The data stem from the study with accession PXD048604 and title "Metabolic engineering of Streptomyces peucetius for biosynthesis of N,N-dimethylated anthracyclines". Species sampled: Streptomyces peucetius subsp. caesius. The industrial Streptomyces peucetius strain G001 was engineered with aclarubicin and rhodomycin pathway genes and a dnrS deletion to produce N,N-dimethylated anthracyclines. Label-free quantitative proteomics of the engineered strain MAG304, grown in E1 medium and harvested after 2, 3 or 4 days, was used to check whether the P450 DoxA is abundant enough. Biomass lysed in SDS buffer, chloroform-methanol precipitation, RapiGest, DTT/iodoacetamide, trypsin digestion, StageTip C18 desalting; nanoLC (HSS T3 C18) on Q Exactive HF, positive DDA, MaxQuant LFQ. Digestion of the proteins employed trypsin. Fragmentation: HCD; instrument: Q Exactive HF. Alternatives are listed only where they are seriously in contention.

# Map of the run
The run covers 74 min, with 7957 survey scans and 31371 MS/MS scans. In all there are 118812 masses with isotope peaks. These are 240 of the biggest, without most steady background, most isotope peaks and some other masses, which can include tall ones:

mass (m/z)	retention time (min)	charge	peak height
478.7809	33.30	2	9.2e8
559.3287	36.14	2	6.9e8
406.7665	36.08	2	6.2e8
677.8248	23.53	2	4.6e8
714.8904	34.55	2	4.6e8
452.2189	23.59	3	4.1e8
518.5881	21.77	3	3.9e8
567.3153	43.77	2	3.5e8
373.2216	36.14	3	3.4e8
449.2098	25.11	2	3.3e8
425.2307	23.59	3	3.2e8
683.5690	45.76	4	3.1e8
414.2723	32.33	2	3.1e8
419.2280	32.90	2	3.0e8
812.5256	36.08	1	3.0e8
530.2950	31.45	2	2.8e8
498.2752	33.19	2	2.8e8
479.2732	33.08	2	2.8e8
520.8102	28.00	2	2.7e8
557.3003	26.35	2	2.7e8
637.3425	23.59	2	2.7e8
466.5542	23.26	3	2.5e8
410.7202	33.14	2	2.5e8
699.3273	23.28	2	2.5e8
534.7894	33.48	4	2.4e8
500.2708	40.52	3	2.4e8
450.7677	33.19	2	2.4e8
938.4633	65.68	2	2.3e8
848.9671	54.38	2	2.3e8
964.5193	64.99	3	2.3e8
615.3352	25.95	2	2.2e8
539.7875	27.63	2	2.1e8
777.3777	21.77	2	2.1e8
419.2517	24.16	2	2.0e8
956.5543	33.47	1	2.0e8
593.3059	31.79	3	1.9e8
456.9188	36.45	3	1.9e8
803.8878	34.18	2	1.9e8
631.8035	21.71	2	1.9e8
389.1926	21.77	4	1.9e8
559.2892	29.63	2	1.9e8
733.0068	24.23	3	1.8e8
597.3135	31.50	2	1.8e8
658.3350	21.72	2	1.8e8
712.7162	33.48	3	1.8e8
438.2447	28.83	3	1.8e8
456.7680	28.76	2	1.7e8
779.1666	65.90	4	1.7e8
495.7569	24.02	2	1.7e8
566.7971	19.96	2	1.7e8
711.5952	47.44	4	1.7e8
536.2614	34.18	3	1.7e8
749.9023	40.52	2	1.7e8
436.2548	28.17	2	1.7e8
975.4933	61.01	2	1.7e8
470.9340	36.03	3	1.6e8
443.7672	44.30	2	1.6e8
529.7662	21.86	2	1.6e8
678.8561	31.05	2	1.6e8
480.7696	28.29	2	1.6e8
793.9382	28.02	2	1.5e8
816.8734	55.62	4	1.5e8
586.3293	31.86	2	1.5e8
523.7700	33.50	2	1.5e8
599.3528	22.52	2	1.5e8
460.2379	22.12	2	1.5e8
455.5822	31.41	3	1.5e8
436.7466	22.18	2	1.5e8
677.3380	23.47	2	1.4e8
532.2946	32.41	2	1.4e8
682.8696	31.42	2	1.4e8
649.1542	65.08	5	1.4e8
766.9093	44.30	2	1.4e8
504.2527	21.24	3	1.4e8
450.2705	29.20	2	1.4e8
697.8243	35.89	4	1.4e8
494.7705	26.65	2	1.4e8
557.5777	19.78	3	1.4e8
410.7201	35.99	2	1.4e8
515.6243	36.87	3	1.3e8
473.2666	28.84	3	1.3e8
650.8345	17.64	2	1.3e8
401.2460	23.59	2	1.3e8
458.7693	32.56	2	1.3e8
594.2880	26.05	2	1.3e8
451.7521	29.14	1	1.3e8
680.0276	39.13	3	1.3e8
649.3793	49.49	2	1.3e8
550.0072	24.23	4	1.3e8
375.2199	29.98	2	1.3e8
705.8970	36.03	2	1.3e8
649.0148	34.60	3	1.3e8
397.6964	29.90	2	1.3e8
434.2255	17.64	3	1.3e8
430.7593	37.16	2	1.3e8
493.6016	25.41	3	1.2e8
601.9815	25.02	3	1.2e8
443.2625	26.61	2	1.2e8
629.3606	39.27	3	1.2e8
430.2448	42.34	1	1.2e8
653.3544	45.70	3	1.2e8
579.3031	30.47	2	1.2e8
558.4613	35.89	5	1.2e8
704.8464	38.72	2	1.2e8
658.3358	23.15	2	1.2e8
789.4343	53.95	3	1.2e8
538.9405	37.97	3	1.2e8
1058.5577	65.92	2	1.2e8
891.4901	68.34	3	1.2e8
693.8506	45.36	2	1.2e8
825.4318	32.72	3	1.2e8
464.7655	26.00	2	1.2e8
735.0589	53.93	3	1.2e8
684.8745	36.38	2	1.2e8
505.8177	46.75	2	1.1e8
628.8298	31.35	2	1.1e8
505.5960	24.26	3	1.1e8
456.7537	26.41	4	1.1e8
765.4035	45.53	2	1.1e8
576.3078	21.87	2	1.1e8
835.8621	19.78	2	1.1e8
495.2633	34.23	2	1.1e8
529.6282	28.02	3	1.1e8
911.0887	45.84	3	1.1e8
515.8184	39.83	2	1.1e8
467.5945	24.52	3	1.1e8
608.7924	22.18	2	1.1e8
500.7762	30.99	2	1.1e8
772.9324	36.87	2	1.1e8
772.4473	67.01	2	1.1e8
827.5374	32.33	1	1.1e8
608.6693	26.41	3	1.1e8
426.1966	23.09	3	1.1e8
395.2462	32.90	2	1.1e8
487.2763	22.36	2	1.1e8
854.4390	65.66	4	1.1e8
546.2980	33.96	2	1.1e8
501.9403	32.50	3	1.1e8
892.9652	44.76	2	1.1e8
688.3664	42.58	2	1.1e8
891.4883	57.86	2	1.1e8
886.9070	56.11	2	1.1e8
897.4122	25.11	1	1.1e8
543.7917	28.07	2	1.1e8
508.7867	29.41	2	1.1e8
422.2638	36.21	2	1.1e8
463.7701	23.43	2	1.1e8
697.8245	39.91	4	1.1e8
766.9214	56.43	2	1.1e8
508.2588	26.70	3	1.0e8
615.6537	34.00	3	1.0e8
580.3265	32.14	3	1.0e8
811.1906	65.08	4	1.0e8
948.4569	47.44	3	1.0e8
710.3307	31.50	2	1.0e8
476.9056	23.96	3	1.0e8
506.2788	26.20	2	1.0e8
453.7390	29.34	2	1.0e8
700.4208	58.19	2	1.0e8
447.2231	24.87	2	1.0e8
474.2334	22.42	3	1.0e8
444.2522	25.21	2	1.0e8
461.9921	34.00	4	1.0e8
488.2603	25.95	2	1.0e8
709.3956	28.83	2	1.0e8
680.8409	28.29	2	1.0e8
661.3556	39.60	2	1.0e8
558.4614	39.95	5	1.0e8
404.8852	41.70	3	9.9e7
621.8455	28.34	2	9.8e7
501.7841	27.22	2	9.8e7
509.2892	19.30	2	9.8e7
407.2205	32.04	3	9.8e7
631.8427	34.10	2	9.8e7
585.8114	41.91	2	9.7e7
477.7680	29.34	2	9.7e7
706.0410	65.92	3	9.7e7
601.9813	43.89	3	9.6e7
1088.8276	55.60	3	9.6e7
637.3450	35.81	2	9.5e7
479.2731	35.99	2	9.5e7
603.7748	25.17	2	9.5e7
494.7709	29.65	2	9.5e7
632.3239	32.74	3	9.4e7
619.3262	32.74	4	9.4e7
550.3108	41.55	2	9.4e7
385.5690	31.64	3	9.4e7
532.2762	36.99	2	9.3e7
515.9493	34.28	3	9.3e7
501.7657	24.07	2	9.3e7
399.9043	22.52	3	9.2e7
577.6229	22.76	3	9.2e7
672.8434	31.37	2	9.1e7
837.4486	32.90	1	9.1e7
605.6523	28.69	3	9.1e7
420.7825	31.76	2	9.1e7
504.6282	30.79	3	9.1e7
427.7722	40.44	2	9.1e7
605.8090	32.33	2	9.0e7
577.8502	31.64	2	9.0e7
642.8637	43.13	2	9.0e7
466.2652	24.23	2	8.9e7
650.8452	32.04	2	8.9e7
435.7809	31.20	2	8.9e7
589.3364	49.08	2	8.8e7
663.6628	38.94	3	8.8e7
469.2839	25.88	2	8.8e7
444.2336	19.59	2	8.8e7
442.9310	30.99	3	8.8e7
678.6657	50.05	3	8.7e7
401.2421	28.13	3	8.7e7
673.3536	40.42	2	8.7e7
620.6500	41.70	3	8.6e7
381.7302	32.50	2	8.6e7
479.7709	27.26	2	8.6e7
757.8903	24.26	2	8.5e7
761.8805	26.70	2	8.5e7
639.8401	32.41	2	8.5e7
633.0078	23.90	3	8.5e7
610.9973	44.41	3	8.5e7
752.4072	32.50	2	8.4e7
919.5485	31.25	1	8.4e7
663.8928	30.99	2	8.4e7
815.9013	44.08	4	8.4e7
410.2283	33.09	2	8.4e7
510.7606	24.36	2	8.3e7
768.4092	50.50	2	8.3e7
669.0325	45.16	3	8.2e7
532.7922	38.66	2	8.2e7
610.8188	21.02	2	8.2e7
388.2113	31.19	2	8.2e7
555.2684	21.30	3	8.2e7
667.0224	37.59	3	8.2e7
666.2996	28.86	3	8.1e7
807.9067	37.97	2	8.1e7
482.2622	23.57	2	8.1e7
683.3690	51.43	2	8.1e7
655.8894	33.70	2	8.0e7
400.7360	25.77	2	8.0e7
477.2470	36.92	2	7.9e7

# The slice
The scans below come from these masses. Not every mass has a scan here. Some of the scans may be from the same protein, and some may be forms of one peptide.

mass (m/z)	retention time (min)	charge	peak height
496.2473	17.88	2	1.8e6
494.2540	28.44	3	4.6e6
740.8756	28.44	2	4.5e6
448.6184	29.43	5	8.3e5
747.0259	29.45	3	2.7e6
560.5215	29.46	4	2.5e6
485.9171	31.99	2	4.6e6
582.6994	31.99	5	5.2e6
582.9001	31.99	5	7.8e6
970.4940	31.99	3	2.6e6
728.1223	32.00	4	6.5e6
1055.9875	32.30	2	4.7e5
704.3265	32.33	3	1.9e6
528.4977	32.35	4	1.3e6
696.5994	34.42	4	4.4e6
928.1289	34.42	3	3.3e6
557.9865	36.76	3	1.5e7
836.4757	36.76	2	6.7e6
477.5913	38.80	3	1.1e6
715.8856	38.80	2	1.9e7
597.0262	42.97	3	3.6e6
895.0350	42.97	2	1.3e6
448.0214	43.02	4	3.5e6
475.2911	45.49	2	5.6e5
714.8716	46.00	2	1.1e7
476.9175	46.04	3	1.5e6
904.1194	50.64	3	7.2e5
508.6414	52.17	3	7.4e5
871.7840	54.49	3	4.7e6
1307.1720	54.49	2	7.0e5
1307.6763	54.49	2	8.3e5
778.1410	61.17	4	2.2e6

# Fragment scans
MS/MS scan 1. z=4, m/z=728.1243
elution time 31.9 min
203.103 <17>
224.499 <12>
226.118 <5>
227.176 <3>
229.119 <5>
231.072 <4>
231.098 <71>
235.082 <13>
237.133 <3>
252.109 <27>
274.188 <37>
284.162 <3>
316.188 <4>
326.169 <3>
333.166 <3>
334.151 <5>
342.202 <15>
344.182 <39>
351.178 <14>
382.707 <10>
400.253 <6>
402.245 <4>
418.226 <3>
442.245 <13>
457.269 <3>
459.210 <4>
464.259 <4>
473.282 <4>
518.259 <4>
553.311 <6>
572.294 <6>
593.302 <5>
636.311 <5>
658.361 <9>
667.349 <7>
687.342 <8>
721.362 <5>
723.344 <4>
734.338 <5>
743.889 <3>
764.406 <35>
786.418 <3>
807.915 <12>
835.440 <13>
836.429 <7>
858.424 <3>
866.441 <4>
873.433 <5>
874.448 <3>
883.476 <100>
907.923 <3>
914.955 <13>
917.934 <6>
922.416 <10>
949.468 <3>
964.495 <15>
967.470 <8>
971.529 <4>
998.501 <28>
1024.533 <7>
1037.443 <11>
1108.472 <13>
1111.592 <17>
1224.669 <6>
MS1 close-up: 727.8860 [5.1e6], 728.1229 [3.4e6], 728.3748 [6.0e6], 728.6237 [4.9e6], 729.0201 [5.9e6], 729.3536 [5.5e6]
Peptide: ITSAGLKESHPHDIQMTVEAPNYSRK
Confidence: 90%
Protein: Inosine-5'-monophosphate dehydrogenase (guaB, A0ABY6IA49)
Peak identities: 553.311 -> y4, 667.349 -> y5, 764.406 -> y6, 382.707 -> y6²⁺, 835.440 -> y7, 418.226 -> y7²⁺, 964.495 -> y8, 1024.533 -> b10, 687.342 -> b13²⁺, 743.889 -> b14²⁺, 807.915 -> b15²⁺, 873.433 -> b16²⁺, 284.162 -> b3-H2O, 914.955 -> b17-H2O²⁺

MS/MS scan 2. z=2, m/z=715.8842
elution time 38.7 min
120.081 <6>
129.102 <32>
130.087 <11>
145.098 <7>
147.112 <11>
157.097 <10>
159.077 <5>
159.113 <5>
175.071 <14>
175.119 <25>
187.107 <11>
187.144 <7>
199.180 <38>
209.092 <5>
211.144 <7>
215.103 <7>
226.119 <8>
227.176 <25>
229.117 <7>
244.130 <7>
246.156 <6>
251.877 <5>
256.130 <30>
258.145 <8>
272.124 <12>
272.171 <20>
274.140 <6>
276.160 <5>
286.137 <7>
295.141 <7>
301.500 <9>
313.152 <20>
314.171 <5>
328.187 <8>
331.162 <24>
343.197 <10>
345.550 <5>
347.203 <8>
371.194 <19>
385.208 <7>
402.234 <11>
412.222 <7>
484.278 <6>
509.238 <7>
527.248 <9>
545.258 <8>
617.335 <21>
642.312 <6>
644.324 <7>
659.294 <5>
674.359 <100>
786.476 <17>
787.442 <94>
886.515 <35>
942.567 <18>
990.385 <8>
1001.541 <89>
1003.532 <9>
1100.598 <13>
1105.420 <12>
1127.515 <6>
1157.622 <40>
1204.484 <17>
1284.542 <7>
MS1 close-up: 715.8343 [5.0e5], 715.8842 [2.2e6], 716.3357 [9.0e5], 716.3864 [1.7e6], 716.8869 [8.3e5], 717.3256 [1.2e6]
Peptide: SSVGVDVIGGNVATR
Confidence: 99%
Protein: Inosine-5'-monophosphate dehydrogenase (guaB, A0ABY6IA49)
Peak identities: 175.119 -> y1, 347.203 -> y3, 617.335 -> y6, 674.359 -> y7, 787.442 -> y8, 886.515 -> y9, 1001.541 -> y10, 1100.598 -> y11, 1157.622 -> y12, 175.071 -> b2, 274.140 -> b3, 331.162 -> b4, 545.258 -> b6, 644.324 -> b7, 256.130 -> b3-H2O, 313.152 -> b4-H2O, 412.222 -> b5-H2O, 527.248 -> b6-H2O, 129.102 -> internal VG-CO, 157.097 -> internal VG, 159.113 -> internal SV-CO, 187.107 -> internal SV, 215.103 -> internal VD, 226.119 -> internal SVG-H2O, 244.130 -> internal SVG, 272.124 -> internal GVD, 314.171 -> internal VDV, 328.187 -> internal DVI, 343.197 -> internal SVGV, 371.194 -> internal VGVD, 385.208 -> internal DVIG

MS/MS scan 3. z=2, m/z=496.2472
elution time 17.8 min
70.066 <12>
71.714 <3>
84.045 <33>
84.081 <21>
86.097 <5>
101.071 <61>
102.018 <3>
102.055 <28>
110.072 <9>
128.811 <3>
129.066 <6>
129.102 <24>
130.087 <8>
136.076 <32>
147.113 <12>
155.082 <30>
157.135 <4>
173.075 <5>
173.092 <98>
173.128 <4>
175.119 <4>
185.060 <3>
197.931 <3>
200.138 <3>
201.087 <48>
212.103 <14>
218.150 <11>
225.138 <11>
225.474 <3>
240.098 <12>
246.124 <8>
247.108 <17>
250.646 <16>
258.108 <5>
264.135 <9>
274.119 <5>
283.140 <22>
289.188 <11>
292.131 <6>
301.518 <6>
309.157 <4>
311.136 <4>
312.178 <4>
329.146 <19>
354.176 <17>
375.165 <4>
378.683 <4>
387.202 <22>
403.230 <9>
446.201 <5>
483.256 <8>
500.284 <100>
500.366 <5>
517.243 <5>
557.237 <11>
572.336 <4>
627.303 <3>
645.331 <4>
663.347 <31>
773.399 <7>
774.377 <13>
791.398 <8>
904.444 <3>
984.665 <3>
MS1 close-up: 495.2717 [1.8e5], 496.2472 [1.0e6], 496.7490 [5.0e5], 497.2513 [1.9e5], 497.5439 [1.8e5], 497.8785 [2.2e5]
Peptide: AEQYPNAAK
Confidence: 99%
Protein: Inosine-5'-monophosphate dehydrogenase (guaB, A0ABY6IA49)
Peak identities: 147.113 -> y1, 218.150 -> y2, 289.188 -> y3, 403.230 -> y4, 500.284 -> y5, 250.646 -> y5²⁺, 663.347 -> y6, 791.398 -> y7, 201.087 -> b2, 329.146 -> b3, 129.102 -> y1-H2O, 130.087 -> y1-NH3, 200.138 -> y2-H2O, 483.256 -> y5-NH3, 774.377 -> y7-NH3, 311.136 -> b3-H2O, 173.092 -> a2, 212.103 -> internal PN, 240.098 -> internal EQ-H2O, 258.108 -> internal EQ, 264.135 -> internal QY-CO, 283.140 -> internal PNA, 292.131 -> internal QY, 354.176 -> internal PNAA, 375.165 -> internal YPN, 446.201 -> internal YPNA, 70.066 -> imm P, 84.045 -> imm E-H2O, 84.081 -> imm K-NH3, 101.071 -> imm Q, 102.055 -> imm E, 136.076 -> imm Y

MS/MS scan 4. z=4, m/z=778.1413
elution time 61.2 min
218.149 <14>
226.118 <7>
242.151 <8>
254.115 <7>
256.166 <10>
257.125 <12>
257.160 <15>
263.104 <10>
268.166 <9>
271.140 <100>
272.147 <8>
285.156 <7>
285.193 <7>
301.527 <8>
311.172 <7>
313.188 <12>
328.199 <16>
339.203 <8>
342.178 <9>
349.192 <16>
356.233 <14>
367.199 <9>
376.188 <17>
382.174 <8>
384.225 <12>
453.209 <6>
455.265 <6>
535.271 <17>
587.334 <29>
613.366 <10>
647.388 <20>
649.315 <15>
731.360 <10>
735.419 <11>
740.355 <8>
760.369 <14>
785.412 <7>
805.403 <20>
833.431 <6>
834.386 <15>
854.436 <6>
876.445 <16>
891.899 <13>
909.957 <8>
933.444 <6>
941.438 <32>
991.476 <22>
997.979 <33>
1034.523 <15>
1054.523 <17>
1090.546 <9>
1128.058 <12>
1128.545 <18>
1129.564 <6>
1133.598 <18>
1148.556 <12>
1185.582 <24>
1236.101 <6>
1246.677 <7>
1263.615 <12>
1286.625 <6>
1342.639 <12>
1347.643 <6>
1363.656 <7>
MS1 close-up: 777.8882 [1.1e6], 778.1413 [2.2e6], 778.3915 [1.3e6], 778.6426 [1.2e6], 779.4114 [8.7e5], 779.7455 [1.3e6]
Peptide: AQALAGAGVDFLIVDTSHGHNSNALNWMAK as its M+1 isotope
Confidence: 90%
Peak identities: 218.149 -> y2, 349.192 -> y3, 535.271 -> y4, 649.315 -> y5, 833.431 -> y7, 1034.523 -> y9, 1148.556 -> y10, 1342.639 -> y12, 740.355 -> y13²⁺, 834.386 -> y15²⁺, 891.899 -> y16²⁺, 941.438 -> y17²⁺, 997.979 -> y18²⁺, 1054.523 -> y19²⁺, 1128.058 -> y20²⁺, 1185.582 -> y21²⁺, 1263.615 -> y23²⁺, 271.140 -> b3, 384.225 -> b4, 455.265 -> b5, 854.436 -> b10, 254.115 -> b3-NH3, 367.199 -> b4-NH3, 1129.564 -> b23-H2O²⁺, 356.233 -> a4, 242.151 -> internal LAG, 256.166 -> internal ALA, 257.125 -> internal AGAG, 263.104 -> internal DF, 285.156 -> internal GAGV, 313.188 -> internal QAL, 376.188 -> internal DFL

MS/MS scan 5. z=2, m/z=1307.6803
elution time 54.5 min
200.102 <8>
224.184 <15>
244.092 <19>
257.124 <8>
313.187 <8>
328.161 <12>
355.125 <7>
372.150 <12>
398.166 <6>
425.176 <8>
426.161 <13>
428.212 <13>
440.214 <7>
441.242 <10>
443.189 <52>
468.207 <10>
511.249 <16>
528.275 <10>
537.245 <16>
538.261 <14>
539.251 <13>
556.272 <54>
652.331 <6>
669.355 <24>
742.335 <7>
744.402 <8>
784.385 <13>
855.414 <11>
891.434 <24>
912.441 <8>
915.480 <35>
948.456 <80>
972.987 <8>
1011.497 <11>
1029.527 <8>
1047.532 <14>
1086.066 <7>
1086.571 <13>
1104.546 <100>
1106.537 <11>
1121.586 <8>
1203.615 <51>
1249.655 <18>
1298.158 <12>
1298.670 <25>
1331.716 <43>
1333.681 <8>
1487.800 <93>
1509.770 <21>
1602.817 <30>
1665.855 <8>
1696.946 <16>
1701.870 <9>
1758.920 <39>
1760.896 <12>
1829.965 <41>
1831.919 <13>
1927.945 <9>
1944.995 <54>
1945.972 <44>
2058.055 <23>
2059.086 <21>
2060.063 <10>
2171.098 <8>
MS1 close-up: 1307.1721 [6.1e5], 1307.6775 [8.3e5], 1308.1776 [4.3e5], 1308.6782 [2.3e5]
Peptide: DGAQALIDAGVDGVKVGVGPGSIC[Carbamidomethyl]TTR as its M+1 isotope
Confidence: 99%
Protein: Inosine-5'-monophosphate dehydrogenase (guaB, A0ABY6IA49)
Peak identities: 537.245 -> y4, 891.434 -> y8, 948.456 -> y9, 1047.532 -> y10, 1104.546 -> y11, 1203.615 -> y12, 1331.716 -> y13, 1487.800 -> y15, 744.402 -> y15²⁺, 1602.817 -> y16, 1701.870 -> y17, 1758.920 -> y18, 1829.965 -> y19, 915.480 -> y19²⁺, 1944.995 -> y20, 972.987 -> y20²⁺, 2058.055 -> y21, 1029.527 -> y21²⁺, 1086.066 -> y22²⁺, 1121.586 -> y23²⁺, 1249.655 -> y26²⁺, 244.092 -> b3, 372.150 -> b4, 443.189 -> b5, 556.272 -> b6, 669.355 -> b7, 784.385 -> b8, 855.414 -> b9, 912.441 -> b10, 1011.497 -> b11, 1509.770 -> b16, 1665.855 -> b18, 1927.945 -> y20-NH3, 355.125 -> b4-NH3, 425.176 -> b5-H2O, 426.161 -> b5-NH3, 538.261 -> b6-H2O, 539.251 -> b6-NH3, 652.331 -> b7-NH3, 1945.972 -> b22-H2O, 2059.086 -> b23-H2O, 2060.063 -> b23-NH3, 528.275 -> a6, 1298.158 -> prec-H2O²⁺, 1298.670 -> prec-NH3²⁺, 200.102 -> internal AQ, 257.124 -> internal GAQ, 313.187 -> internal QAL, 328.161 -> internal GAQA, 1086.571 -> y22²⁺ 13C

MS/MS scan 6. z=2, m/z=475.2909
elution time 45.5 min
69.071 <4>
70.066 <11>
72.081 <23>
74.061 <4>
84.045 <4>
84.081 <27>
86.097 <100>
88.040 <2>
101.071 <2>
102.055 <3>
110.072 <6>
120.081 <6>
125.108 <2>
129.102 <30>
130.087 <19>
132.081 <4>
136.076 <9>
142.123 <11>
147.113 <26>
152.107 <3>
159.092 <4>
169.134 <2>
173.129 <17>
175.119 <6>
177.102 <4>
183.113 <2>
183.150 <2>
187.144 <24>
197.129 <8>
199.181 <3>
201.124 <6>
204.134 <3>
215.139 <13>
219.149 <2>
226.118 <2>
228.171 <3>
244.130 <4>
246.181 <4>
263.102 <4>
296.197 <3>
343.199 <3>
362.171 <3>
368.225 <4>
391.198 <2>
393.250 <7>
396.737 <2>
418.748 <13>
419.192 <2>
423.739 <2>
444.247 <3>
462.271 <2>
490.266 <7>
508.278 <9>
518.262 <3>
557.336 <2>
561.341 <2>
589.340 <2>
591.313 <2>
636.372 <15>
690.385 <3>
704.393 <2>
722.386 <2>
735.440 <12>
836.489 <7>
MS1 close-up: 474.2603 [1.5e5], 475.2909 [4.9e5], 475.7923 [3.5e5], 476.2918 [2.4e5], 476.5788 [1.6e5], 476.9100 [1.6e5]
Peptide: ITVKDFVK
Confidence: 99%
Protein: Inosine-5'-monophosphate dehydrogenase (guaB, A0ABY6IA49)
Peak identities: 147.113 -> y1, 246.181 -> y2, 393.250 -> y3, 508.278 -> y4, 636.372 -> y5, 735.440 -> y6, 368.225 -> y6²⁺, 836.489 -> y7, 418.748 -> y7²⁺, 215.139 -> b2, 557.336 -> b5, 704.393 -> b6, 129.102 -> y1-H2O, 130.087 -> y1-NH3, 228.171 -> y2-H2O, 490.266 -> y4-H2O, 197.129 -> b2-H2O, 296.197 -> b3-H2O, 187.144 -> a2, 173.129 -> internal TV-CO, 183.113 -> internal TV-H2O, 201.124 -> internal TV, 244.130 -> internal KD, 263.102 -> internal DF, 343.199 -> internal VKD, 362.171 -> internal DFV, 391.198 -> internal KDF, 444.247 -> internal TVKD, 72.081 -> imm V, 74.061 -> imm T, 84.081 -> imm K-NH3, 86.097 -> imm L/I, 88.040 -> imm D, 120.081 -> imm F

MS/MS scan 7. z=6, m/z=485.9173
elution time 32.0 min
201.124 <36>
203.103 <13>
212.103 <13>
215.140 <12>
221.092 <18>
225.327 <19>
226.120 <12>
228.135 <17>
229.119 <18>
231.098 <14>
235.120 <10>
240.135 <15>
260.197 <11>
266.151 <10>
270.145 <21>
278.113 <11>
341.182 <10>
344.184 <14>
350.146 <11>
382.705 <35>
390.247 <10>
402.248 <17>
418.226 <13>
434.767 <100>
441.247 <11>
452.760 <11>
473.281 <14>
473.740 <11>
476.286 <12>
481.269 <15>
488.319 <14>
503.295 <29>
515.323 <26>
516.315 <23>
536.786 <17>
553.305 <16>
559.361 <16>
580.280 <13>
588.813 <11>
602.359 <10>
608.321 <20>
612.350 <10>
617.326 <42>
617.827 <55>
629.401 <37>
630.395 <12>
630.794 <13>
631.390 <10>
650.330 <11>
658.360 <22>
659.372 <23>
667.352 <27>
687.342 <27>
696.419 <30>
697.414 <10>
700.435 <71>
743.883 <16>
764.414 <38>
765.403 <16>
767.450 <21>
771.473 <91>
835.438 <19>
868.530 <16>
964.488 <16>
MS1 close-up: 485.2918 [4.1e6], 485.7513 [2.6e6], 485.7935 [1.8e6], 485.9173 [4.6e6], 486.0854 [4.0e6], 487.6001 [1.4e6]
Peptide: ITSAGLKESHPHDIQMTVEAPNYSRK as its M+1 isotope
Confidence: 90%
Protein: Inosine-5'-monophosphate dehydrogenase (guaB, A0ABY6IA49)
Peak identities: 390.247 -> y3, 553.305 -> y4, 667.352 -> y5, 764.414 -> y6, 382.705 -> y6²⁺, 835.438 -> y7, 418.226 -> y7²⁺, 964.488 -> y8, 215.140 -> b2, 687.342 -> b13²⁺, 743.883 -> b14²⁺, 650.330 -> y5-NH3, 473.740 -> y8-H2O²⁺

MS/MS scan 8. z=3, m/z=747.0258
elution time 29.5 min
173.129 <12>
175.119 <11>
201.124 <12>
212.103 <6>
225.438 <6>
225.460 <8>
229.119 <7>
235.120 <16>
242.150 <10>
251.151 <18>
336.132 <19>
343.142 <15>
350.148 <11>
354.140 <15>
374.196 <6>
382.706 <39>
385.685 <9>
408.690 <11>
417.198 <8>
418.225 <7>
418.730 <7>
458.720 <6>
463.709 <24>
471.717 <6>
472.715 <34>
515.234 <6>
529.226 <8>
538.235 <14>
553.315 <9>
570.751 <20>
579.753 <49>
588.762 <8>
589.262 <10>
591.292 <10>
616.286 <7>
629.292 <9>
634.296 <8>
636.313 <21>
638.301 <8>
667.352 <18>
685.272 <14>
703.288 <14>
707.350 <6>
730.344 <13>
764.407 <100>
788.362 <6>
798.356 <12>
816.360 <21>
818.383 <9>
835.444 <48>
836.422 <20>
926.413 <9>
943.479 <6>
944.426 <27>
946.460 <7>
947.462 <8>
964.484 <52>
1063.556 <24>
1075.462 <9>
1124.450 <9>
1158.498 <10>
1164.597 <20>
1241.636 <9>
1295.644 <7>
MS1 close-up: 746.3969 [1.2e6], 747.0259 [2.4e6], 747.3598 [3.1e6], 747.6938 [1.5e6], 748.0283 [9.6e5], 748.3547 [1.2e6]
Compared with scan 1, the neutral mass is about 670.41 Da lighter. The peaks in common include scan 1's y4, y5, y6, y6²⁺, y7, y7²⁺ and y8. Shifted by that mass, divided by the ion's charge: that scan's b14²⁺ to 408.690 (b7²⁺ here), b15²⁺ to 472.715 (b8²⁺ here), b16²⁺ to 538.235 (b9²⁺ here).
Peptide: ESHPHDIQMTVEAPNYSRK
Confidence: 99%
Protein: Inosine-5'-monophosphate dehydrogenase (guaB, A0ABY6IA49)
Peak identities: 553.315 -> y4, 667.352 -> y5, 764.407 -> y6, 382.706 -> y6²⁺, 835.444 -> y7, 418.225 -> y7²⁺, 964.484 -> y8, 1063.556 -> y9, 1164.597 -> y10, 1295.644 -> y11, 943.479 -> y16²⁺, 354.140 -> b3, 703.288 -> b6, 816.360 -> b7, 408.690 -> b7²⁺, 944.426 -> b8, 472.715 -> b8²⁺, 1075.462 -> b9, 538.235 -> b9²⁺, 588.762 -> b10²⁺, 638.301 -> b11²⁺, 374.196 -> y6-NH3²⁺, 946.460 -> y8-H2O, 947.462 -> y8-NH3, 336.132 -> b3-H2O, 685.272 -> b6-H2O, 343.142 -> b6-H2O²⁺, 798.356 -> b7-H2O, 926.413 -> b8-H2O, 463.709 -> b8-H2O²⁺, 529.226 -> b9-H2O²⁺, 1158.498 -> b10-H2O, 579.753 -> b10-H2O²⁺, 629.292 -> b11-H2O²⁺, 173.129 -> internal TV-CO, 201.124 -> internal TV, 212.103 -> internal PN, 229.119 -> internal DI, 235.120 -> internal HP, 242.150 -> internal IQ, 350.148 -> internal PHD, 591.292 -> internal PHDIQ, 418.730 -> y7²⁺ 13C, 589.262 -> b10²⁺ 13C

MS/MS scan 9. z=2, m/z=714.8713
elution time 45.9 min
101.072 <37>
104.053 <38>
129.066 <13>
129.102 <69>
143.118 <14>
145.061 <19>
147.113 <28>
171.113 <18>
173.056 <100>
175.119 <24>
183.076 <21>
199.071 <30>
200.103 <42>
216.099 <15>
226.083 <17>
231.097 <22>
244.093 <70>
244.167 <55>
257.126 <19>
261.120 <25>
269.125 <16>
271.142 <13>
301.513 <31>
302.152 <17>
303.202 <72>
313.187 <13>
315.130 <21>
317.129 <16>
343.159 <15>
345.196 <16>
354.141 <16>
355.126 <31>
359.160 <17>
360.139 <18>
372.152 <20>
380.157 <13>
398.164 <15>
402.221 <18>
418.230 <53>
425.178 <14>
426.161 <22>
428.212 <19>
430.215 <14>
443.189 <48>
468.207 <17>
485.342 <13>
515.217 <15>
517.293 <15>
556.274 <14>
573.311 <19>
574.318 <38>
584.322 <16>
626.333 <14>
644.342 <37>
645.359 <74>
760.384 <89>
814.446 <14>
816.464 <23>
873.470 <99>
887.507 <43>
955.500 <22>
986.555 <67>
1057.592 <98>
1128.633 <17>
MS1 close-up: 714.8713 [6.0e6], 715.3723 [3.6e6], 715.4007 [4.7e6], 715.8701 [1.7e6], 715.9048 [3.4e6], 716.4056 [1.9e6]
Peptide: DGAQALIDAGVDGVK
Confidence: 99%
Protein: Inosine-5'-monophosphate dehydrogenase (guaB, A0ABY6IA49)
Peak identities: 147.113 -> y1, 303.202 -> y3, 418.230 -> y4, 517.293 -> y5, 574.318 -> y6, 645.359 -> y7, 760.384 -> y8, 873.470 -> y9, 986.555 -> y10, 1057.592 -> y11, 173.056 -> b2, 244.093 -> b3, 372.152 -> b4, 443.189 -> b5, 556.274 -> b6, 129.102 -> y1-H2O, 584.322 -> y12-H2O²⁺, 226.083 -> b3-H2O, 354.141 -> b4-H2O, 355.126 -> b4-NH3, 425.178 -> b5-H2O, 426.161 -> b5-NH3, 145.061 -> a2, 216.099 -> a3, 129.066 -> internal GA, 200.103 -> internal AQ, 257.126 -> internal GAQ, 271.142 -> internal AQA, 313.187 -> internal QAL, 343.159 -> internal DAGV, 101.072 -> imm Q

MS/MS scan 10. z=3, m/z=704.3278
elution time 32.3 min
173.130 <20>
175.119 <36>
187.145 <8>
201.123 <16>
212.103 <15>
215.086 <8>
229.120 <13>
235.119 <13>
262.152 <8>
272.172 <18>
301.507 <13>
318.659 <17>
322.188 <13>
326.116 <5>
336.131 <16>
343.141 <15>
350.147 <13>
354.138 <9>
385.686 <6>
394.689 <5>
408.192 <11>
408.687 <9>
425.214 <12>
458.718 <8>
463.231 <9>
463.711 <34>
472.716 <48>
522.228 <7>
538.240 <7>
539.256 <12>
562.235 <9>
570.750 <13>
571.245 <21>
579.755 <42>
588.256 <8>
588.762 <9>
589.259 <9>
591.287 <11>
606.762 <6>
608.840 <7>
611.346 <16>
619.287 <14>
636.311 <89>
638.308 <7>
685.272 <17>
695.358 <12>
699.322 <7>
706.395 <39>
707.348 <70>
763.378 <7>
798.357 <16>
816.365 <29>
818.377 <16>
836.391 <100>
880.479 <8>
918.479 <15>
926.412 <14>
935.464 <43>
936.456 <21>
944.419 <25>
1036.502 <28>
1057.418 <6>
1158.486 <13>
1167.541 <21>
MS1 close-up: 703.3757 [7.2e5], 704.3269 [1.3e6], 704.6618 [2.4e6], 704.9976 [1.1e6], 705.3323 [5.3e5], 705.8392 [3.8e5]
Compared with scan 8, this peptide measures about 128.09 Da lighter. Shared peaks include scan 8's b3, b7, b7²⁺, b8, b8²⁺, b9²⁺ and b10²⁺. Shifted by that mass, divided by the ion's charge: scan 8's y4 to 425.214 (y3 here), y5 to 539.256 (y4 here), y6 to 636.311 (y5 here), y6²⁺ to 318.659 (y5²⁺ here), y7 to 707.348 (y6 here).
Peptide: ESHPHDIQMTVEAPNYSR
Confidence: 99%
Protein: Inosine-5'-monophosphate dehydrogenase (guaB, A0ABY6IA49)
Peak identities: 175.119 -> y1, 262.152 -> y2, 425.214 -> y3, 539.256 -> y4, 636.311 -> y5, 318.659 -> y5²⁺, 707.348 -> y6, 836.391 -> y7, 935.464 -> y8, 1036.502 -> y9, 1167.541 -> y10, 354.138 -> b3, 588.256 -> b5, 816.365 -> b7, 408.687 -> b7²⁺, 944.419 -> b8, 472.716 -> b8²⁺, 538.240 -> b9²⁺, 588.762 -> b10²⁺, 408.192 -> y3-NH3, 522.228 -> y4-NH3, 619.287 -> y5-NH3, 818.377 -> y7-H2O, 336.131 -> b3-H2O, 685.272 -> b6-H2O, 343.141 -> b6-H2O²⁺, 798.357 -> b7-H2O, 926.412 -> b8-H2O, 463.711 -> b8-H2O²⁺, 1158.486 -> b10-H2O, 579.755 -> b10-H2O²⁺, 173.130 -> internal TV-CO, 201.123 -> internal TV, 212.103 -> internal PN, 229.120 -> internal DI, 235.119 -> internal HP, 350.147 -> internal PHD, 463.231 -> internal PHDI, 591.287 -> internal PHDIQ, 589.259 -> b10²⁺ 13C

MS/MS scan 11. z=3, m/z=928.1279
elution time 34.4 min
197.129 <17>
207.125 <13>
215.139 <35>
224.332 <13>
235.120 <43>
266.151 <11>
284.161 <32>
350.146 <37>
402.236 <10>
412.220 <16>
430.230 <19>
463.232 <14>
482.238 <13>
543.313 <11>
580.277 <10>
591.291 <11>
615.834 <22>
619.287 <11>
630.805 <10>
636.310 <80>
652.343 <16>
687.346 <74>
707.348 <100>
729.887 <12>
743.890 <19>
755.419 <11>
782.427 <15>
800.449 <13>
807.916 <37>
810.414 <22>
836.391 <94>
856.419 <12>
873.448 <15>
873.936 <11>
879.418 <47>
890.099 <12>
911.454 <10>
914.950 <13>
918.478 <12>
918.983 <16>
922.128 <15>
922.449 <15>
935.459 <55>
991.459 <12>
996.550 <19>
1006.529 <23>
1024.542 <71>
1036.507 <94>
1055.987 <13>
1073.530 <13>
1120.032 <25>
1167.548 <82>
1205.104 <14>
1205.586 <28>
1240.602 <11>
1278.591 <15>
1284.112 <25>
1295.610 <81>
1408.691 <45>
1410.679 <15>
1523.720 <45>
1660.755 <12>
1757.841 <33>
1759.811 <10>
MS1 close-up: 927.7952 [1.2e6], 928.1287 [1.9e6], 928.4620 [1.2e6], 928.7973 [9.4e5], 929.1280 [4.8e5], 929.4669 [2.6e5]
Peptide: ITSAGLKESHPHDIQMTVEAPNYSR as its M+1 isotope
Confidence: 99%
Protein: Inosine-5'-monophosphate dehydrogenase (guaB, A0ABY6IA49)
Peak identities: 636.310 -> y5, 707.348 -> y6, 836.391 -> y7, 935.459 -> y8, 1036.507 -> y9, 1167.548 -> y10, 1295.610 -> y11, 1408.691 -> y12, 1523.720 -> y13, 1757.841 -> y15, 879.418 -> y15²⁺, 991.459 -> y17²⁺, 1055.987 -> y18²⁺, 1120.032 -> y19²⁺, 1240.602 -> y22²⁺, 1284.112 -> y23²⁺, 856.419 -> y23³⁺, 890.099 -> y24³⁺, 215.139 -> b2, 430.230 -> b5, 543.313 -> b6, 800.449 -> b8, 1024.542 -> b10, 687.346 -> b13²⁺, 743.890 -> b14²⁺, 807.916 -> b15²⁺, 1073.530 -> b20²⁺, 619.287 -> y5-NH3, 1278.591 -> y11-NH3, 197.129 -> b2-H2O, 284.161 -> b3-H2O, 412.220 -> b5-H2O, 1006.529 -> b10-H2O, 914.950 -> b17-H2O²⁺, 402.236 -> a5, 996.550 -> a10, 922.128 -> prec-NH3³⁺, 207.125 -> internal HP-CO, 235.120 -> internal HP, 350.146 -> internal PHD, 463.232 -> internal PHDI, 482.238 -> internal KESH, 591.291 -> internal PHDIQ

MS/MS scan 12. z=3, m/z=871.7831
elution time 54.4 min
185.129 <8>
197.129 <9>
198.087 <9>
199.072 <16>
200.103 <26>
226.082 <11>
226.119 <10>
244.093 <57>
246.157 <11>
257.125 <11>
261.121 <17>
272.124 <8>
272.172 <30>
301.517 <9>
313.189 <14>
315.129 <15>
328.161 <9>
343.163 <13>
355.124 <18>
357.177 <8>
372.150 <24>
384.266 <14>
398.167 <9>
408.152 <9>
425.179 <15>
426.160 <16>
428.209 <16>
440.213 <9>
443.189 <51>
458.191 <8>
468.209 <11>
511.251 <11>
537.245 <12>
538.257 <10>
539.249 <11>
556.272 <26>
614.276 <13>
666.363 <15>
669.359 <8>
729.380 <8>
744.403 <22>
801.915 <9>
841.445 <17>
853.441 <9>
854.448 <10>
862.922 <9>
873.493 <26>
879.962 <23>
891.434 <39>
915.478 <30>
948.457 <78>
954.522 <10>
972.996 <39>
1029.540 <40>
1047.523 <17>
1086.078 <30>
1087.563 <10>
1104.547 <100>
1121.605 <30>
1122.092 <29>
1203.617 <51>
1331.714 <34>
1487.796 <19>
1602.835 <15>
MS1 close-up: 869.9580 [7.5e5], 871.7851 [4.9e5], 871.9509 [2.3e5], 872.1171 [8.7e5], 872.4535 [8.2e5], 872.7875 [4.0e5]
Against scan 9, the neutral mass is about 1184.60 Da heavier. Recurring here: scan 9's b3, b4, b5 and b6. Shifted by that mass: that scan's y1 to 1331.714 (y13 here), y3 to 1487.796 (y15 here), y4 to 1602.835 (y16 here).
Peptide: DGAQALIDAGVDGVKVGVGPGSIC[Carbamidomethyl]TTR
Confidence: 99%
Protein: Inosine-5'-monophosphate dehydrogenase (guaB, A0ABY6IA49)
Peak identities: 537.245 -> y4, 891.434 -> y8, 948.457 -> y9, 1047.523 -> y10, 1104.547 -> y11, 1203.617 -> y12, 1331.714 -> y13, 666.363 -> y13²⁺, 1487.796 -> y15, 744.403 -> y15²⁺, 1602.835 -> y16, 801.915 -> y16²⁺, 879.962 -> y18²⁺, 915.478 -> y19²⁺, 972.996 -> y20²⁺, 1029.540 -> y21²⁺, 1086.078 -> y22²⁺, 1121.605 -> y23²⁺, 244.093 -> b3, 372.150 -> b4, 443.189 -> b5, 556.272 -> b6, 669.359 -> b7, 226.082 -> b3-H2O, 355.124 -> b4-NH3, 425.179 -> b5-H2O, 426.160 -> b5-NH3, 538.257 -> b6-H2O, 539.249 -> b6-NH3, 853.441 -> b19-NH3²⁺, 185.129 -> internal AL, 200.103 -> internal AQ, 257.125 -> internal GAQ, 272.124 -> internal GVD, 313.189 -> internal QAL, 328.161 -> internal GAQA, 343.163 -> internal DAGV, 357.177 -> internal IDAG

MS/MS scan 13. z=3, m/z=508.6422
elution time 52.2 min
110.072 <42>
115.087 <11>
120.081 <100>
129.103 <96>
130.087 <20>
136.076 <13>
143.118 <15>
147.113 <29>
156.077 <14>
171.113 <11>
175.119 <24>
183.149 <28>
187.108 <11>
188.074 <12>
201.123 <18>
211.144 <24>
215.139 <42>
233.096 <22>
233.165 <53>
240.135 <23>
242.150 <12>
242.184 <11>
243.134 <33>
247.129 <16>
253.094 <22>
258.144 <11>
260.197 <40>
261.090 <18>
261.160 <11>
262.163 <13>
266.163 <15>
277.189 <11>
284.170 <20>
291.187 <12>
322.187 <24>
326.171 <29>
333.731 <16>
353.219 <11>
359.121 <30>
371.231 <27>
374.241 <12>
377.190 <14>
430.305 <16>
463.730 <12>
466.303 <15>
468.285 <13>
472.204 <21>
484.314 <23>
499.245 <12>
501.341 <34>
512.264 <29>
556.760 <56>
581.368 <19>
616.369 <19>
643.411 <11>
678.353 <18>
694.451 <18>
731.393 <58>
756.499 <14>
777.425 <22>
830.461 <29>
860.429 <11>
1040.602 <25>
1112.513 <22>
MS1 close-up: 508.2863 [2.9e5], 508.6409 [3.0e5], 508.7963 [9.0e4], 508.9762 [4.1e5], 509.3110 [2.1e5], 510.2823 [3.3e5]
Peptide: IEKLPLVDDAGILK
Confidence: 99%
Protein: Inosine-5'-monophosphate dehydrogenase (guaB, A0ABY6IA49)
Peak identities: 147.113 -> y1, 260.197 -> y2, 430.305 -> y4, 501.341 -> y5, 616.369 -> y6, 731.393 -> y7, 830.461 -> y8, 1040.602 -> y10, 243.134 -> b2, 371.231 -> b3, 484.314 -> b4, 581.368 -> b5, 291.187 -> b5²⁺, 694.451 -> b6, 129.103 -> y1-H2O, 130.087 -> y1-NH3, 353.219 -> b3-H2O, 466.303 -> b4-H2O, 215.139 -> a2, 242.150 -> internal AGI, 359.121 -> internal DDAG, 468.285 -> internal EKLP

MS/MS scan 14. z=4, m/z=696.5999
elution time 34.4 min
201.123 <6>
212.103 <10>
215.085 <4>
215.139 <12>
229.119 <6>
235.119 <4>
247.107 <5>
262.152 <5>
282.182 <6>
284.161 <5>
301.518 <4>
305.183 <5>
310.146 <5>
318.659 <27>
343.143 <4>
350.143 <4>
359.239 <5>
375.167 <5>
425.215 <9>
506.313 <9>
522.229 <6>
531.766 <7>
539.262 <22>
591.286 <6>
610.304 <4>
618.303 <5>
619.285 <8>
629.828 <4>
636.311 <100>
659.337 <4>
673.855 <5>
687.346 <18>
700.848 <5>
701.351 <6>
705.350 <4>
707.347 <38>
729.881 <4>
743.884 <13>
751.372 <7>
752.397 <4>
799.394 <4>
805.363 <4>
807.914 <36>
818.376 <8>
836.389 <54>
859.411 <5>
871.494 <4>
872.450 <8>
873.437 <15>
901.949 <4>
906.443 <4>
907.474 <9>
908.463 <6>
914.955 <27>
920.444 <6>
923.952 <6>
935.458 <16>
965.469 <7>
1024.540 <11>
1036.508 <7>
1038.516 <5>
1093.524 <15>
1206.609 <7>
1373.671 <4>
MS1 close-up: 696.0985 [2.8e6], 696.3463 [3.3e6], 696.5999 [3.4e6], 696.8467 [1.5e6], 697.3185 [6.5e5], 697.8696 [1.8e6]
Peptide: ITSAGLKESHPHDIQMTVEAPNYSR as its M+2 isotope
Confidence: 99%
Protein: Inosine-5'-monophosphate dehydrogenase (guaB, A0ABY6IA49)
Peak identities: 262.152 -> y2, 425.215 -> y3, 539.262 -> y4, 636.311 -> y5, 318.659 -> y5²⁺, 707.347 -> y6, 836.389 -> y7, 935.458 -> y8, 1036.508 -> y9, 215.139 -> b2, 1024.540 -> b10, 629.828 -> b12²⁺, 1373.671 -> b13, 687.346 -> b13²⁺, 743.884 -> b14²⁺, 807.914 -> b15²⁺, 873.437 -> b16²⁺, 923.952 -> b17²⁺, 522.229 -> y4-NH3, 618.303 -> y5-H2O, 619.285 -> y5-NH3, 310.146 -> y5-NH3²⁺, 818.376 -> y7-H2O, 284.161 -> b3-H2O, 799.394 -> b15-NH3²⁺, 914.955 -> b17-H2O²⁺, 201.123 -> internal TV, 212.103 -> internal PN, 229.119 -> internal DI, 235.119 -> internal HP, 350.143 -> internal PHD, 375.167 -> internal PNY, 591.286 -> internal PHDIQ

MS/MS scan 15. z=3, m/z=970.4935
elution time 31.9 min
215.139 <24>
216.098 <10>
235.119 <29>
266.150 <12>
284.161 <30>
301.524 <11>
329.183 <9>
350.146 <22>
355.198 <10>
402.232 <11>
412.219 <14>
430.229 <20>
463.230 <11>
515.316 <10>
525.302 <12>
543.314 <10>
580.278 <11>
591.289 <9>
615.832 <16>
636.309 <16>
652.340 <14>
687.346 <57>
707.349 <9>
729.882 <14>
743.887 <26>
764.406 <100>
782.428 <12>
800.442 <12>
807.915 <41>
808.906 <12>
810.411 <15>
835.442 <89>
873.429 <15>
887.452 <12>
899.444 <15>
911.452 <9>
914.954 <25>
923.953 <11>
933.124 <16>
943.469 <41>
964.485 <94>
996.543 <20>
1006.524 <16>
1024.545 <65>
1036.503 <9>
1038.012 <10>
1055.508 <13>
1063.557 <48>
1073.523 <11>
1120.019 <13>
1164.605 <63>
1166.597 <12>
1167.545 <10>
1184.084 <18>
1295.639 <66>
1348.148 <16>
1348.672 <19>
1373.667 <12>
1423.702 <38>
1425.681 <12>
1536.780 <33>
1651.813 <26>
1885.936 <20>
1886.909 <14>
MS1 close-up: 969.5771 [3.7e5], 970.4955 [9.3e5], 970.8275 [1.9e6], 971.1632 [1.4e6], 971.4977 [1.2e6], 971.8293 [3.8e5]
The same neutral mass as scan 1, in a different charge state and at about the same time. Recurring here: that scan's b10, b13²⁺, b14²⁺, b15²⁺, b16²⁺, y6, y7 and y8.
Peptide: ITSAGLKESHPHDIQMTVEAPNYSRK
Confidence: 99%
Protein: Inosine-5'-monophosphate dehydrogenase (guaB, A0ABY6IA49)
Peak identities: 764.406 -> y6, 835.442 -> y7, 964.485 -> y8, 1063.557 -> y9, 1164.605 -> y10, 1295.639 -> y11, 1423.702 -> y12, 1536.780 -> y13, 1651.813 -> y14, 1885.936 -> y16, 943.469 -> y16²⁺, 1055.508 -> y18²⁺, 1120.019 -> y19²⁺, 1184.084 -> y20²⁺, 1348.148 -> y24²⁺, 215.139 -> b2, 430.229 -> b5, 543.314 -> b6, 800.442 -> b8, 1024.545 -> b10, 1373.667 -> b13, 687.346 -> b13²⁺, 743.887 -> b14²⁺, 807.915 -> b15²⁺, 873.429 -> b16²⁺, 923.953 -> b17²⁺, 1038.012 -> b19²⁺, 1073.523 -> b20²⁺, 284.161 -> b3-H2O, 355.198 -> b4-H2O, 412.219 -> b5-H2O, 525.302 -> b6-H2O, 782.428 -> b8-H2O, 1006.524 -> b10-H2O, 914.954 -> b17-H2O²⁺, 402.232 -> a5, 515.316 -> a6, 996.543 -> a10, 216.098 -> internal SAG, 235.119 -> internal HP, 329.183 -> internal SAGL, 350.146 -> internal PHD, 463.230 -> internal PHDI, 591.289 -> internal PHDIQ

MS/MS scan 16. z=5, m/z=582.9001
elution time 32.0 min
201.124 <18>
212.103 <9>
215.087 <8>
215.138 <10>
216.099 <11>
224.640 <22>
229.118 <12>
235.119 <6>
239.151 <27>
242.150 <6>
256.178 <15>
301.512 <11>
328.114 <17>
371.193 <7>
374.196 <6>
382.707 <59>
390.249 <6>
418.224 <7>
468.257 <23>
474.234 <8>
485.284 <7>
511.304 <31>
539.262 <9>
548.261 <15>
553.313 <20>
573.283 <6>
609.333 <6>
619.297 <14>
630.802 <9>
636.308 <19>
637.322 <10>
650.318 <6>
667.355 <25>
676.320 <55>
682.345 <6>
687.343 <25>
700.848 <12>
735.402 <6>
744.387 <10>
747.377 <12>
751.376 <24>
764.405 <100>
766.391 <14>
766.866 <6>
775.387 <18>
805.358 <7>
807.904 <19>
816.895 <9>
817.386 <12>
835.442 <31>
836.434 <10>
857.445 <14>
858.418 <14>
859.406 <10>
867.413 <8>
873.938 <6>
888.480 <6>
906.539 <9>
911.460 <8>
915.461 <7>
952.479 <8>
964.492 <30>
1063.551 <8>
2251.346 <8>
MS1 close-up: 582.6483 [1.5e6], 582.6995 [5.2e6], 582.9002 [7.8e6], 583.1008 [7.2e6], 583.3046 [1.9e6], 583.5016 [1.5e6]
Peptide: ITSAGLKESHPHDIQMTVEAPNYSRK as its M+1 isotope
Confidence: 90%
Protein: Inosine-5'-monophosphate dehydrogenase (guaB, A0ABY6IA49)
Peak identities: 390.249 -> y3, 553.313 -> y4, 667.355 -> y5, 764.405 -> y6, 382.707 -> y6²⁺, 835.442 -> y7, 418.224 -> y7²⁺, 964.492 -> y8, 1063.551 -> y9, 215.138 -> b2, 687.343 -> b13²⁺, 807.904 -> b15²⁺, 650.318 -> y5-NH3, 747.377 -> y6-NH3, 374.196 -> y6-NH3²⁺, 474.234 -> y8-NH3²⁺, 915.461 -> b17-NH3²⁺, 216.099 -> internal SAG, 242.150 -> internal AGL

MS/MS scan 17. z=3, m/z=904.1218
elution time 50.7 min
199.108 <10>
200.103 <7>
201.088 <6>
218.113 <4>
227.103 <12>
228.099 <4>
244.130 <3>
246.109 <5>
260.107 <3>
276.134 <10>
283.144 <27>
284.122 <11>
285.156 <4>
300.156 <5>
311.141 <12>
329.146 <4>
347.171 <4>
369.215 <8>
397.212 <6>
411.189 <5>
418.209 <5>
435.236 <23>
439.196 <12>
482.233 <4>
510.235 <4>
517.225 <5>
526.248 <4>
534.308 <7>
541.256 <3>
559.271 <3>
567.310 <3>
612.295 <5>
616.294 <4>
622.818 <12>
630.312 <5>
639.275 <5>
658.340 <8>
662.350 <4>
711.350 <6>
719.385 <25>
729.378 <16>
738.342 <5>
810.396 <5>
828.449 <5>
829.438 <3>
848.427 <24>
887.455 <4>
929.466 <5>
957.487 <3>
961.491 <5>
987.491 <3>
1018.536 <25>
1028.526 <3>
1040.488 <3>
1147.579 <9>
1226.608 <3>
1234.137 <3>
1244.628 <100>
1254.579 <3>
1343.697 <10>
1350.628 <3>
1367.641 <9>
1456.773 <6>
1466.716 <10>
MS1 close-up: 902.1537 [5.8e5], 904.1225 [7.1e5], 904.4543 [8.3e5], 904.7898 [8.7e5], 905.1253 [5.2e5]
Peptide: YFQAEVASDDKLVPEGIEGQVPYR
Confidence: 99%
Protein: Inosine-5'-monophosphate dehydrogenase (guaB, A0ABY6IA49)
Peak identities: 435.236 -> y3, 534.308 -> y4, 662.350 -> y5, 719.385 -> y6, 848.427 -> y7, 961.491 -> y8, 1018.536 -> y9, 1147.579 -> y10, 1244.628 -> y11, 622.818 -> y11²⁺, 1343.697 -> y12, 1456.773 -> y13, 311.141 -> b2, 439.196 -> b3, 510.235 -> b4, 639.275 -> b5, 738.342 -> b6, 1254.579 -> b11, 1367.641 -> b12, 1466.716 -> b13, 418.209 -> y3-NH3, 1226.608 -> y11-H2O, 1350.628 -> b12-NH3, 987.491 -> b18-H2O²⁺, 283.144 -> a2, 199.108 -> internal PE-CO, 200.103 -> internal QA, 201.088 -> internal AE, 227.103 -> internal PE, 244.130 -> internal DK, 276.134 -> internal FQ, 285.156 -> internal GQV, 300.156 -> internal AEV, 329.146 -> internal QAE, 347.171 -> internal FQA, 397.212 -> internal PEGI, 526.248 -> internal PEGIE

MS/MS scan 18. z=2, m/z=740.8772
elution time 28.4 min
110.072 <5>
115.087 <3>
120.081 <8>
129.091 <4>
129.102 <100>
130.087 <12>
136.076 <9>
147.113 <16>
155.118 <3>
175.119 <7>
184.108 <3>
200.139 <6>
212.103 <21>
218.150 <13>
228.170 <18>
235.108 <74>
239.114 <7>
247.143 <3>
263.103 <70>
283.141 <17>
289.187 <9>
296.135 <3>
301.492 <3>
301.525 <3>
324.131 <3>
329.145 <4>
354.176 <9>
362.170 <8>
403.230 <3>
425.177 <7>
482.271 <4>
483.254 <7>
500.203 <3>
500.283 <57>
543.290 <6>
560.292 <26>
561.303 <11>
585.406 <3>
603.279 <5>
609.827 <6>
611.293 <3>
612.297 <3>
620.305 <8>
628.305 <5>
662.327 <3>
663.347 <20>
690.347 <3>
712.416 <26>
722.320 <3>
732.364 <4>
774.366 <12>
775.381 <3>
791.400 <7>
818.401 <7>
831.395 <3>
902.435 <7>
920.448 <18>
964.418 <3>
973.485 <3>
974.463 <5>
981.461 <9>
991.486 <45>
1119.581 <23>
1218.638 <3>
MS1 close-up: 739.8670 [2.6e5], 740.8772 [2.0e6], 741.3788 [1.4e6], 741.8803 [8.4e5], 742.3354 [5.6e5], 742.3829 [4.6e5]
Against scan 3, the neutral mass is about 489.26 Da heavier. Shared peaks include scan 3's y1, y2, y3, y4, y5, y6 and y7. Shifted by that mass: scan 3's b2 to 690.347 (b6 here), b3 to 818.401 (b7 here).
Peptide: DFVKAEQYPNAAK
Confidence: 99%
Protein: Inosine-5'-monophosphate dehydrogenase (guaB, A0ABY6IA49)
Peak identities: 147.113 -> y1, 218.150 -> y2, 289.187 -> y3, 403.230 -> y4, 500.283 -> y5, 663.347 -> y6, 791.400 -> y7, 920.448 -> y8, 991.486 -> y9, 1119.581 -> y10, 560.292 -> y10²⁺, 1218.638 -> y11, 609.827 -> y11²⁺, 263.103 -> b2, 362.170 -> b3, 561.303 -> b5, 690.347 -> b6, 818.401 -> b7, 981.461 -> b8, 129.102 -> y1-H2O, 130.087 -> y1-NH3, 200.139 -> y2-H2O, 483.254 -> y5-NH3, 902.435 -> y8-H2O, 974.463 -> y9-NH3, 543.290 -> b5-H2O, 235.108 -> a2, 732.364 -> prec-NH3²⁺, 184.108 -> internal PN-CO, 212.103 -> internal PN, 228.170 -> internal VK, 247.143 -> internal FV, 283.141 -> internal PNA, 329.145 -> internal AEQ, 354.176 -> internal PNAA, 120.081 -> imm F, 136.076 -> imm Y

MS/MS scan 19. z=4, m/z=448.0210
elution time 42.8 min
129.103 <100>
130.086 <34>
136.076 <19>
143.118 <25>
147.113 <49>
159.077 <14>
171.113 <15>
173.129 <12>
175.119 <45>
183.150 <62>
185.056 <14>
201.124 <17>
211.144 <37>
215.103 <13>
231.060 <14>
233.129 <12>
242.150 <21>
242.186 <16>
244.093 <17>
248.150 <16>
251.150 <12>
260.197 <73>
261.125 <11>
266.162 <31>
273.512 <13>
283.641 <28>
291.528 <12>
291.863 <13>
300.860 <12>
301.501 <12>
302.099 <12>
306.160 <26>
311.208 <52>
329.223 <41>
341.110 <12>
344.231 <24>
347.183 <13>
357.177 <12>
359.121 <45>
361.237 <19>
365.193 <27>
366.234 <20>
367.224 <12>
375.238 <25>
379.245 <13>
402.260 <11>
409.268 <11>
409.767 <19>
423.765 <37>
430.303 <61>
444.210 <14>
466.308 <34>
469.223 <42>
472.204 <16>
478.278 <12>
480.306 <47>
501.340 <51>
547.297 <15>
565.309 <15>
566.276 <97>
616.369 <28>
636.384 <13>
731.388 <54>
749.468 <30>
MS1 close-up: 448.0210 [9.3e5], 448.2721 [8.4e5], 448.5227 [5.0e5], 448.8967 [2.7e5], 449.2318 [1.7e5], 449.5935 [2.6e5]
Relative to scan 13, this peptide measures about 265.15 Da heavier. The peaks in common include that scan's y1, y2, y4, y5, y6 and y7. Moved by the same mass, divided by the ion's charge: that scan's b3 to 636.384 (b5 here), b4 to 749.468 (b6 here), b5²⁺ to 423.765 (b7²⁺ here).
Peptide: HKIEKLPLVDDAGILK
Confidence: 99%
Protein: Inosine-5'-monophosphate dehydrogenase (guaB, A0ABY6IA49)
Peak identities: 147.113 -> y1, 260.197 -> y2, 430.303 -> y4, 501.340 -> y5, 616.369 -> y6, 731.388 -> y7, 266.162 -> b2, 379.245 -> b3, 636.384 -> b5, 749.468 -> b6, 375.238 -> b6²⁺, 423.765 -> b7²⁺, 480.306 -> b8²⁺, 129.103 -> y1-H2O, 130.086 -> y1-NH3, 242.186 -> y2-H2O, 248.150 -> b2-H2O, 361.237 -> b3-H2O, 366.234 -> b6-H2O²⁺, 242.150 -> internal AGI, 244.093 -> internal DAG, 302.099 -> internal DDA, 357.177 -> internal DAGI, 359.121 -> internal DDAG

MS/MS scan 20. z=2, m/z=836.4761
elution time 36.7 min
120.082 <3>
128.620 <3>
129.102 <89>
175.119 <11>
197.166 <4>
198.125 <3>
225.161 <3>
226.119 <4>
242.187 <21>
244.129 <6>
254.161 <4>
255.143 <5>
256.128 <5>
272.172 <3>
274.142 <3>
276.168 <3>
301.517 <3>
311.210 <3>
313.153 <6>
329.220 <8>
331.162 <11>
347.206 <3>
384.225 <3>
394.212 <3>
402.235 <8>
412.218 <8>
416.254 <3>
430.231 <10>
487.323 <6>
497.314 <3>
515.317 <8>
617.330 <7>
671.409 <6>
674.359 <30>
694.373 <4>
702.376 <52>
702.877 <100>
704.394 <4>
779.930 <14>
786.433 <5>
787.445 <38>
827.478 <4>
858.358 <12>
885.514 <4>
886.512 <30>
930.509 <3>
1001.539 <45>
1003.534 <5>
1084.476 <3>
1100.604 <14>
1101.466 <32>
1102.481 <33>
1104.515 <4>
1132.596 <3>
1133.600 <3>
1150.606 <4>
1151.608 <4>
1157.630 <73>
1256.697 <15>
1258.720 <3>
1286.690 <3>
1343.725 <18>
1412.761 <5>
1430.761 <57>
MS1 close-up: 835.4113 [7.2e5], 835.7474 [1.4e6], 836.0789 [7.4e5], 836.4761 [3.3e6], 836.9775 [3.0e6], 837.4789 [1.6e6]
Relative to scan 2, the neutral mass is about 241.18 Da heavier. Shared peaks include scan 2's y3, y6, y7, y8, y9, y10, y11 and y12. Shifted by that mass: that scan's b2 to 416.254 (b4 here), b3 to 515.317 (b5 here), b6 to 786.433 (b8 here), b7 to 885.514 (b9 here).
Peptide: IKSSVGVDVIGGNVATR
Confidence: 99%
Protein: Inosine-5'-monophosphate dehydrogenase (guaB, A0ABY6IA49)
Peak identities: 175.119 -> y1, 276.168 -> y2, 347.206 -> y3, 617.330 -> y6, 674.359 -> y7, 787.445 -> y8, 886.512 -> y9, 1001.539 -> y10, 1100.604 -> y11, 1157.630 -> y12, 1256.697 -> y13, 1343.725 -> y14, 1430.761 -> y15, 779.930 -> y16²⁺, 242.187 -> b2, 329.220 -> b3, 416.254 -> b4, 515.317 -> b5, 671.409 -> b7, 786.433 -> b8, 885.514 -> b9, 1412.761 -> y15-H2O, 225.161 -> b2-NH3, 311.210 -> b3-H2O, 497.314 -> b5-H2O, 487.323 -> a5, 827.478 -> prec-H2O²⁺, 226.119 -> internal SVG-H2O, 244.129 -> internal SVG, 256.128 -> internal SSV-H2O, 274.142 -> internal SSV, 331.162 -> internal SSVG, 402.235 -> internal KSSV

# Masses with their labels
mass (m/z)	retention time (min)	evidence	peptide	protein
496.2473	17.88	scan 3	AEQYPNAAK	guaB
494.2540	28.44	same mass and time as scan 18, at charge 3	DFVKAEQYPNAAK	guaB
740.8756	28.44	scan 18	DFVKAEQYPNAAK	guaB
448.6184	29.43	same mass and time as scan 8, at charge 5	ESHPHDIQMTVEAPNYSRK	guaB
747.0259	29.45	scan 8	ESHPHDIQMTVEAPNYSRK	guaB
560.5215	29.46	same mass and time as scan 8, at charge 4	ESHPHDIQMTVEAPNYSRK	guaB
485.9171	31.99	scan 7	ITSAGLKESHPHDIQMTVEAPNYSRK as its M+1 isotope	guaB
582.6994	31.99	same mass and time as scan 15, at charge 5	ITSAGLKESHPHDIQMTVEAPNYSRK	guaB
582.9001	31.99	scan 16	ITSAGLKESHPHDIQMTVEAPNYSRK as its M+1 isotope	guaB
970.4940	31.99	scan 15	ITSAGLKESHPHDIQMTVEAPNYSRK	guaB
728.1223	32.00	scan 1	ITSAGLKESHPHDIQMTVEAPNYSRK	guaB
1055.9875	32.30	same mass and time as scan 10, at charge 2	ESHPHDIQMTVEAPNYSR	guaB
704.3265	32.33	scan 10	ESHPHDIQMTVEAPNYSR	guaB
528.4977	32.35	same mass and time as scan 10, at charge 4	ESHPHDIQMTVEAPNYSR	guaB
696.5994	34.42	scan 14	ITSAGLKESHPHDIQMTVEAPNYSR as its M+2 isotope	guaB
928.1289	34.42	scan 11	ITSAGLKESHPHDIQMTVEAPNYSR as its M+1 isotope	guaB
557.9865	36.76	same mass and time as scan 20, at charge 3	IKSSVGVDVIGGNVATR	guaB
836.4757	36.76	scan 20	IKSSVGVDVIGGNVATR	guaB
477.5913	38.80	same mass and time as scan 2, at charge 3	SSVGVDVIGGNVATR	guaB
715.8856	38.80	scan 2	SSVGVDVIGGNVATR	guaB
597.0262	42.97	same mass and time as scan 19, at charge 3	HKIEKLPLVDDAGILK	guaB
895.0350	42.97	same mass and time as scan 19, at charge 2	HKIEKLPLVDDAGILK	guaB
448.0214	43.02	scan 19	HKIEKLPLVDDAGILK	guaB
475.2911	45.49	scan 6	ITVKDFVK	guaB
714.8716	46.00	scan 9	DGAQALIDAGVDGVK	guaB
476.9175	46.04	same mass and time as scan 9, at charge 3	DGAQALIDAGVDGVK	guaB
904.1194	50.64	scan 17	YFQAEVASDDKLVPEGIEGQVPYR	guaB
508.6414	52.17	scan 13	IEKLPLVDDAGILK	guaB
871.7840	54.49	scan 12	DGAQALIDAGVDGVKVGVGPGSIC[Carbamidomethyl]TTR	guaB
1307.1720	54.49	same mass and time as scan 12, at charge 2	DGAQALIDAGVDGVKVGVGPGSIC[Carbamidomethyl]TTR	guaB
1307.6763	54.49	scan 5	DGAQALIDAGVDGVKVGVGPGSIC[Carbamidomethyl]TTR as its M+1 isotope	guaB
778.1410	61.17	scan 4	AQALAGAGVDFLIVDTSHGHNSNALNWMAK as its M+1 isotope	-

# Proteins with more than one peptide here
- Scans 1, 2, 3, 5, 6, 7, 8, 9, 10, 11, 12, 13, 14, 15, 16, 17, 18, 19 and 20: 14 peptides of Inosine-5'-monophosphate dehydrogenase (guaB, A0ABY6IA49). These scans cover residues 184-199, 202-218, 270-313, 413-436 and 474-499 of its 499 residues.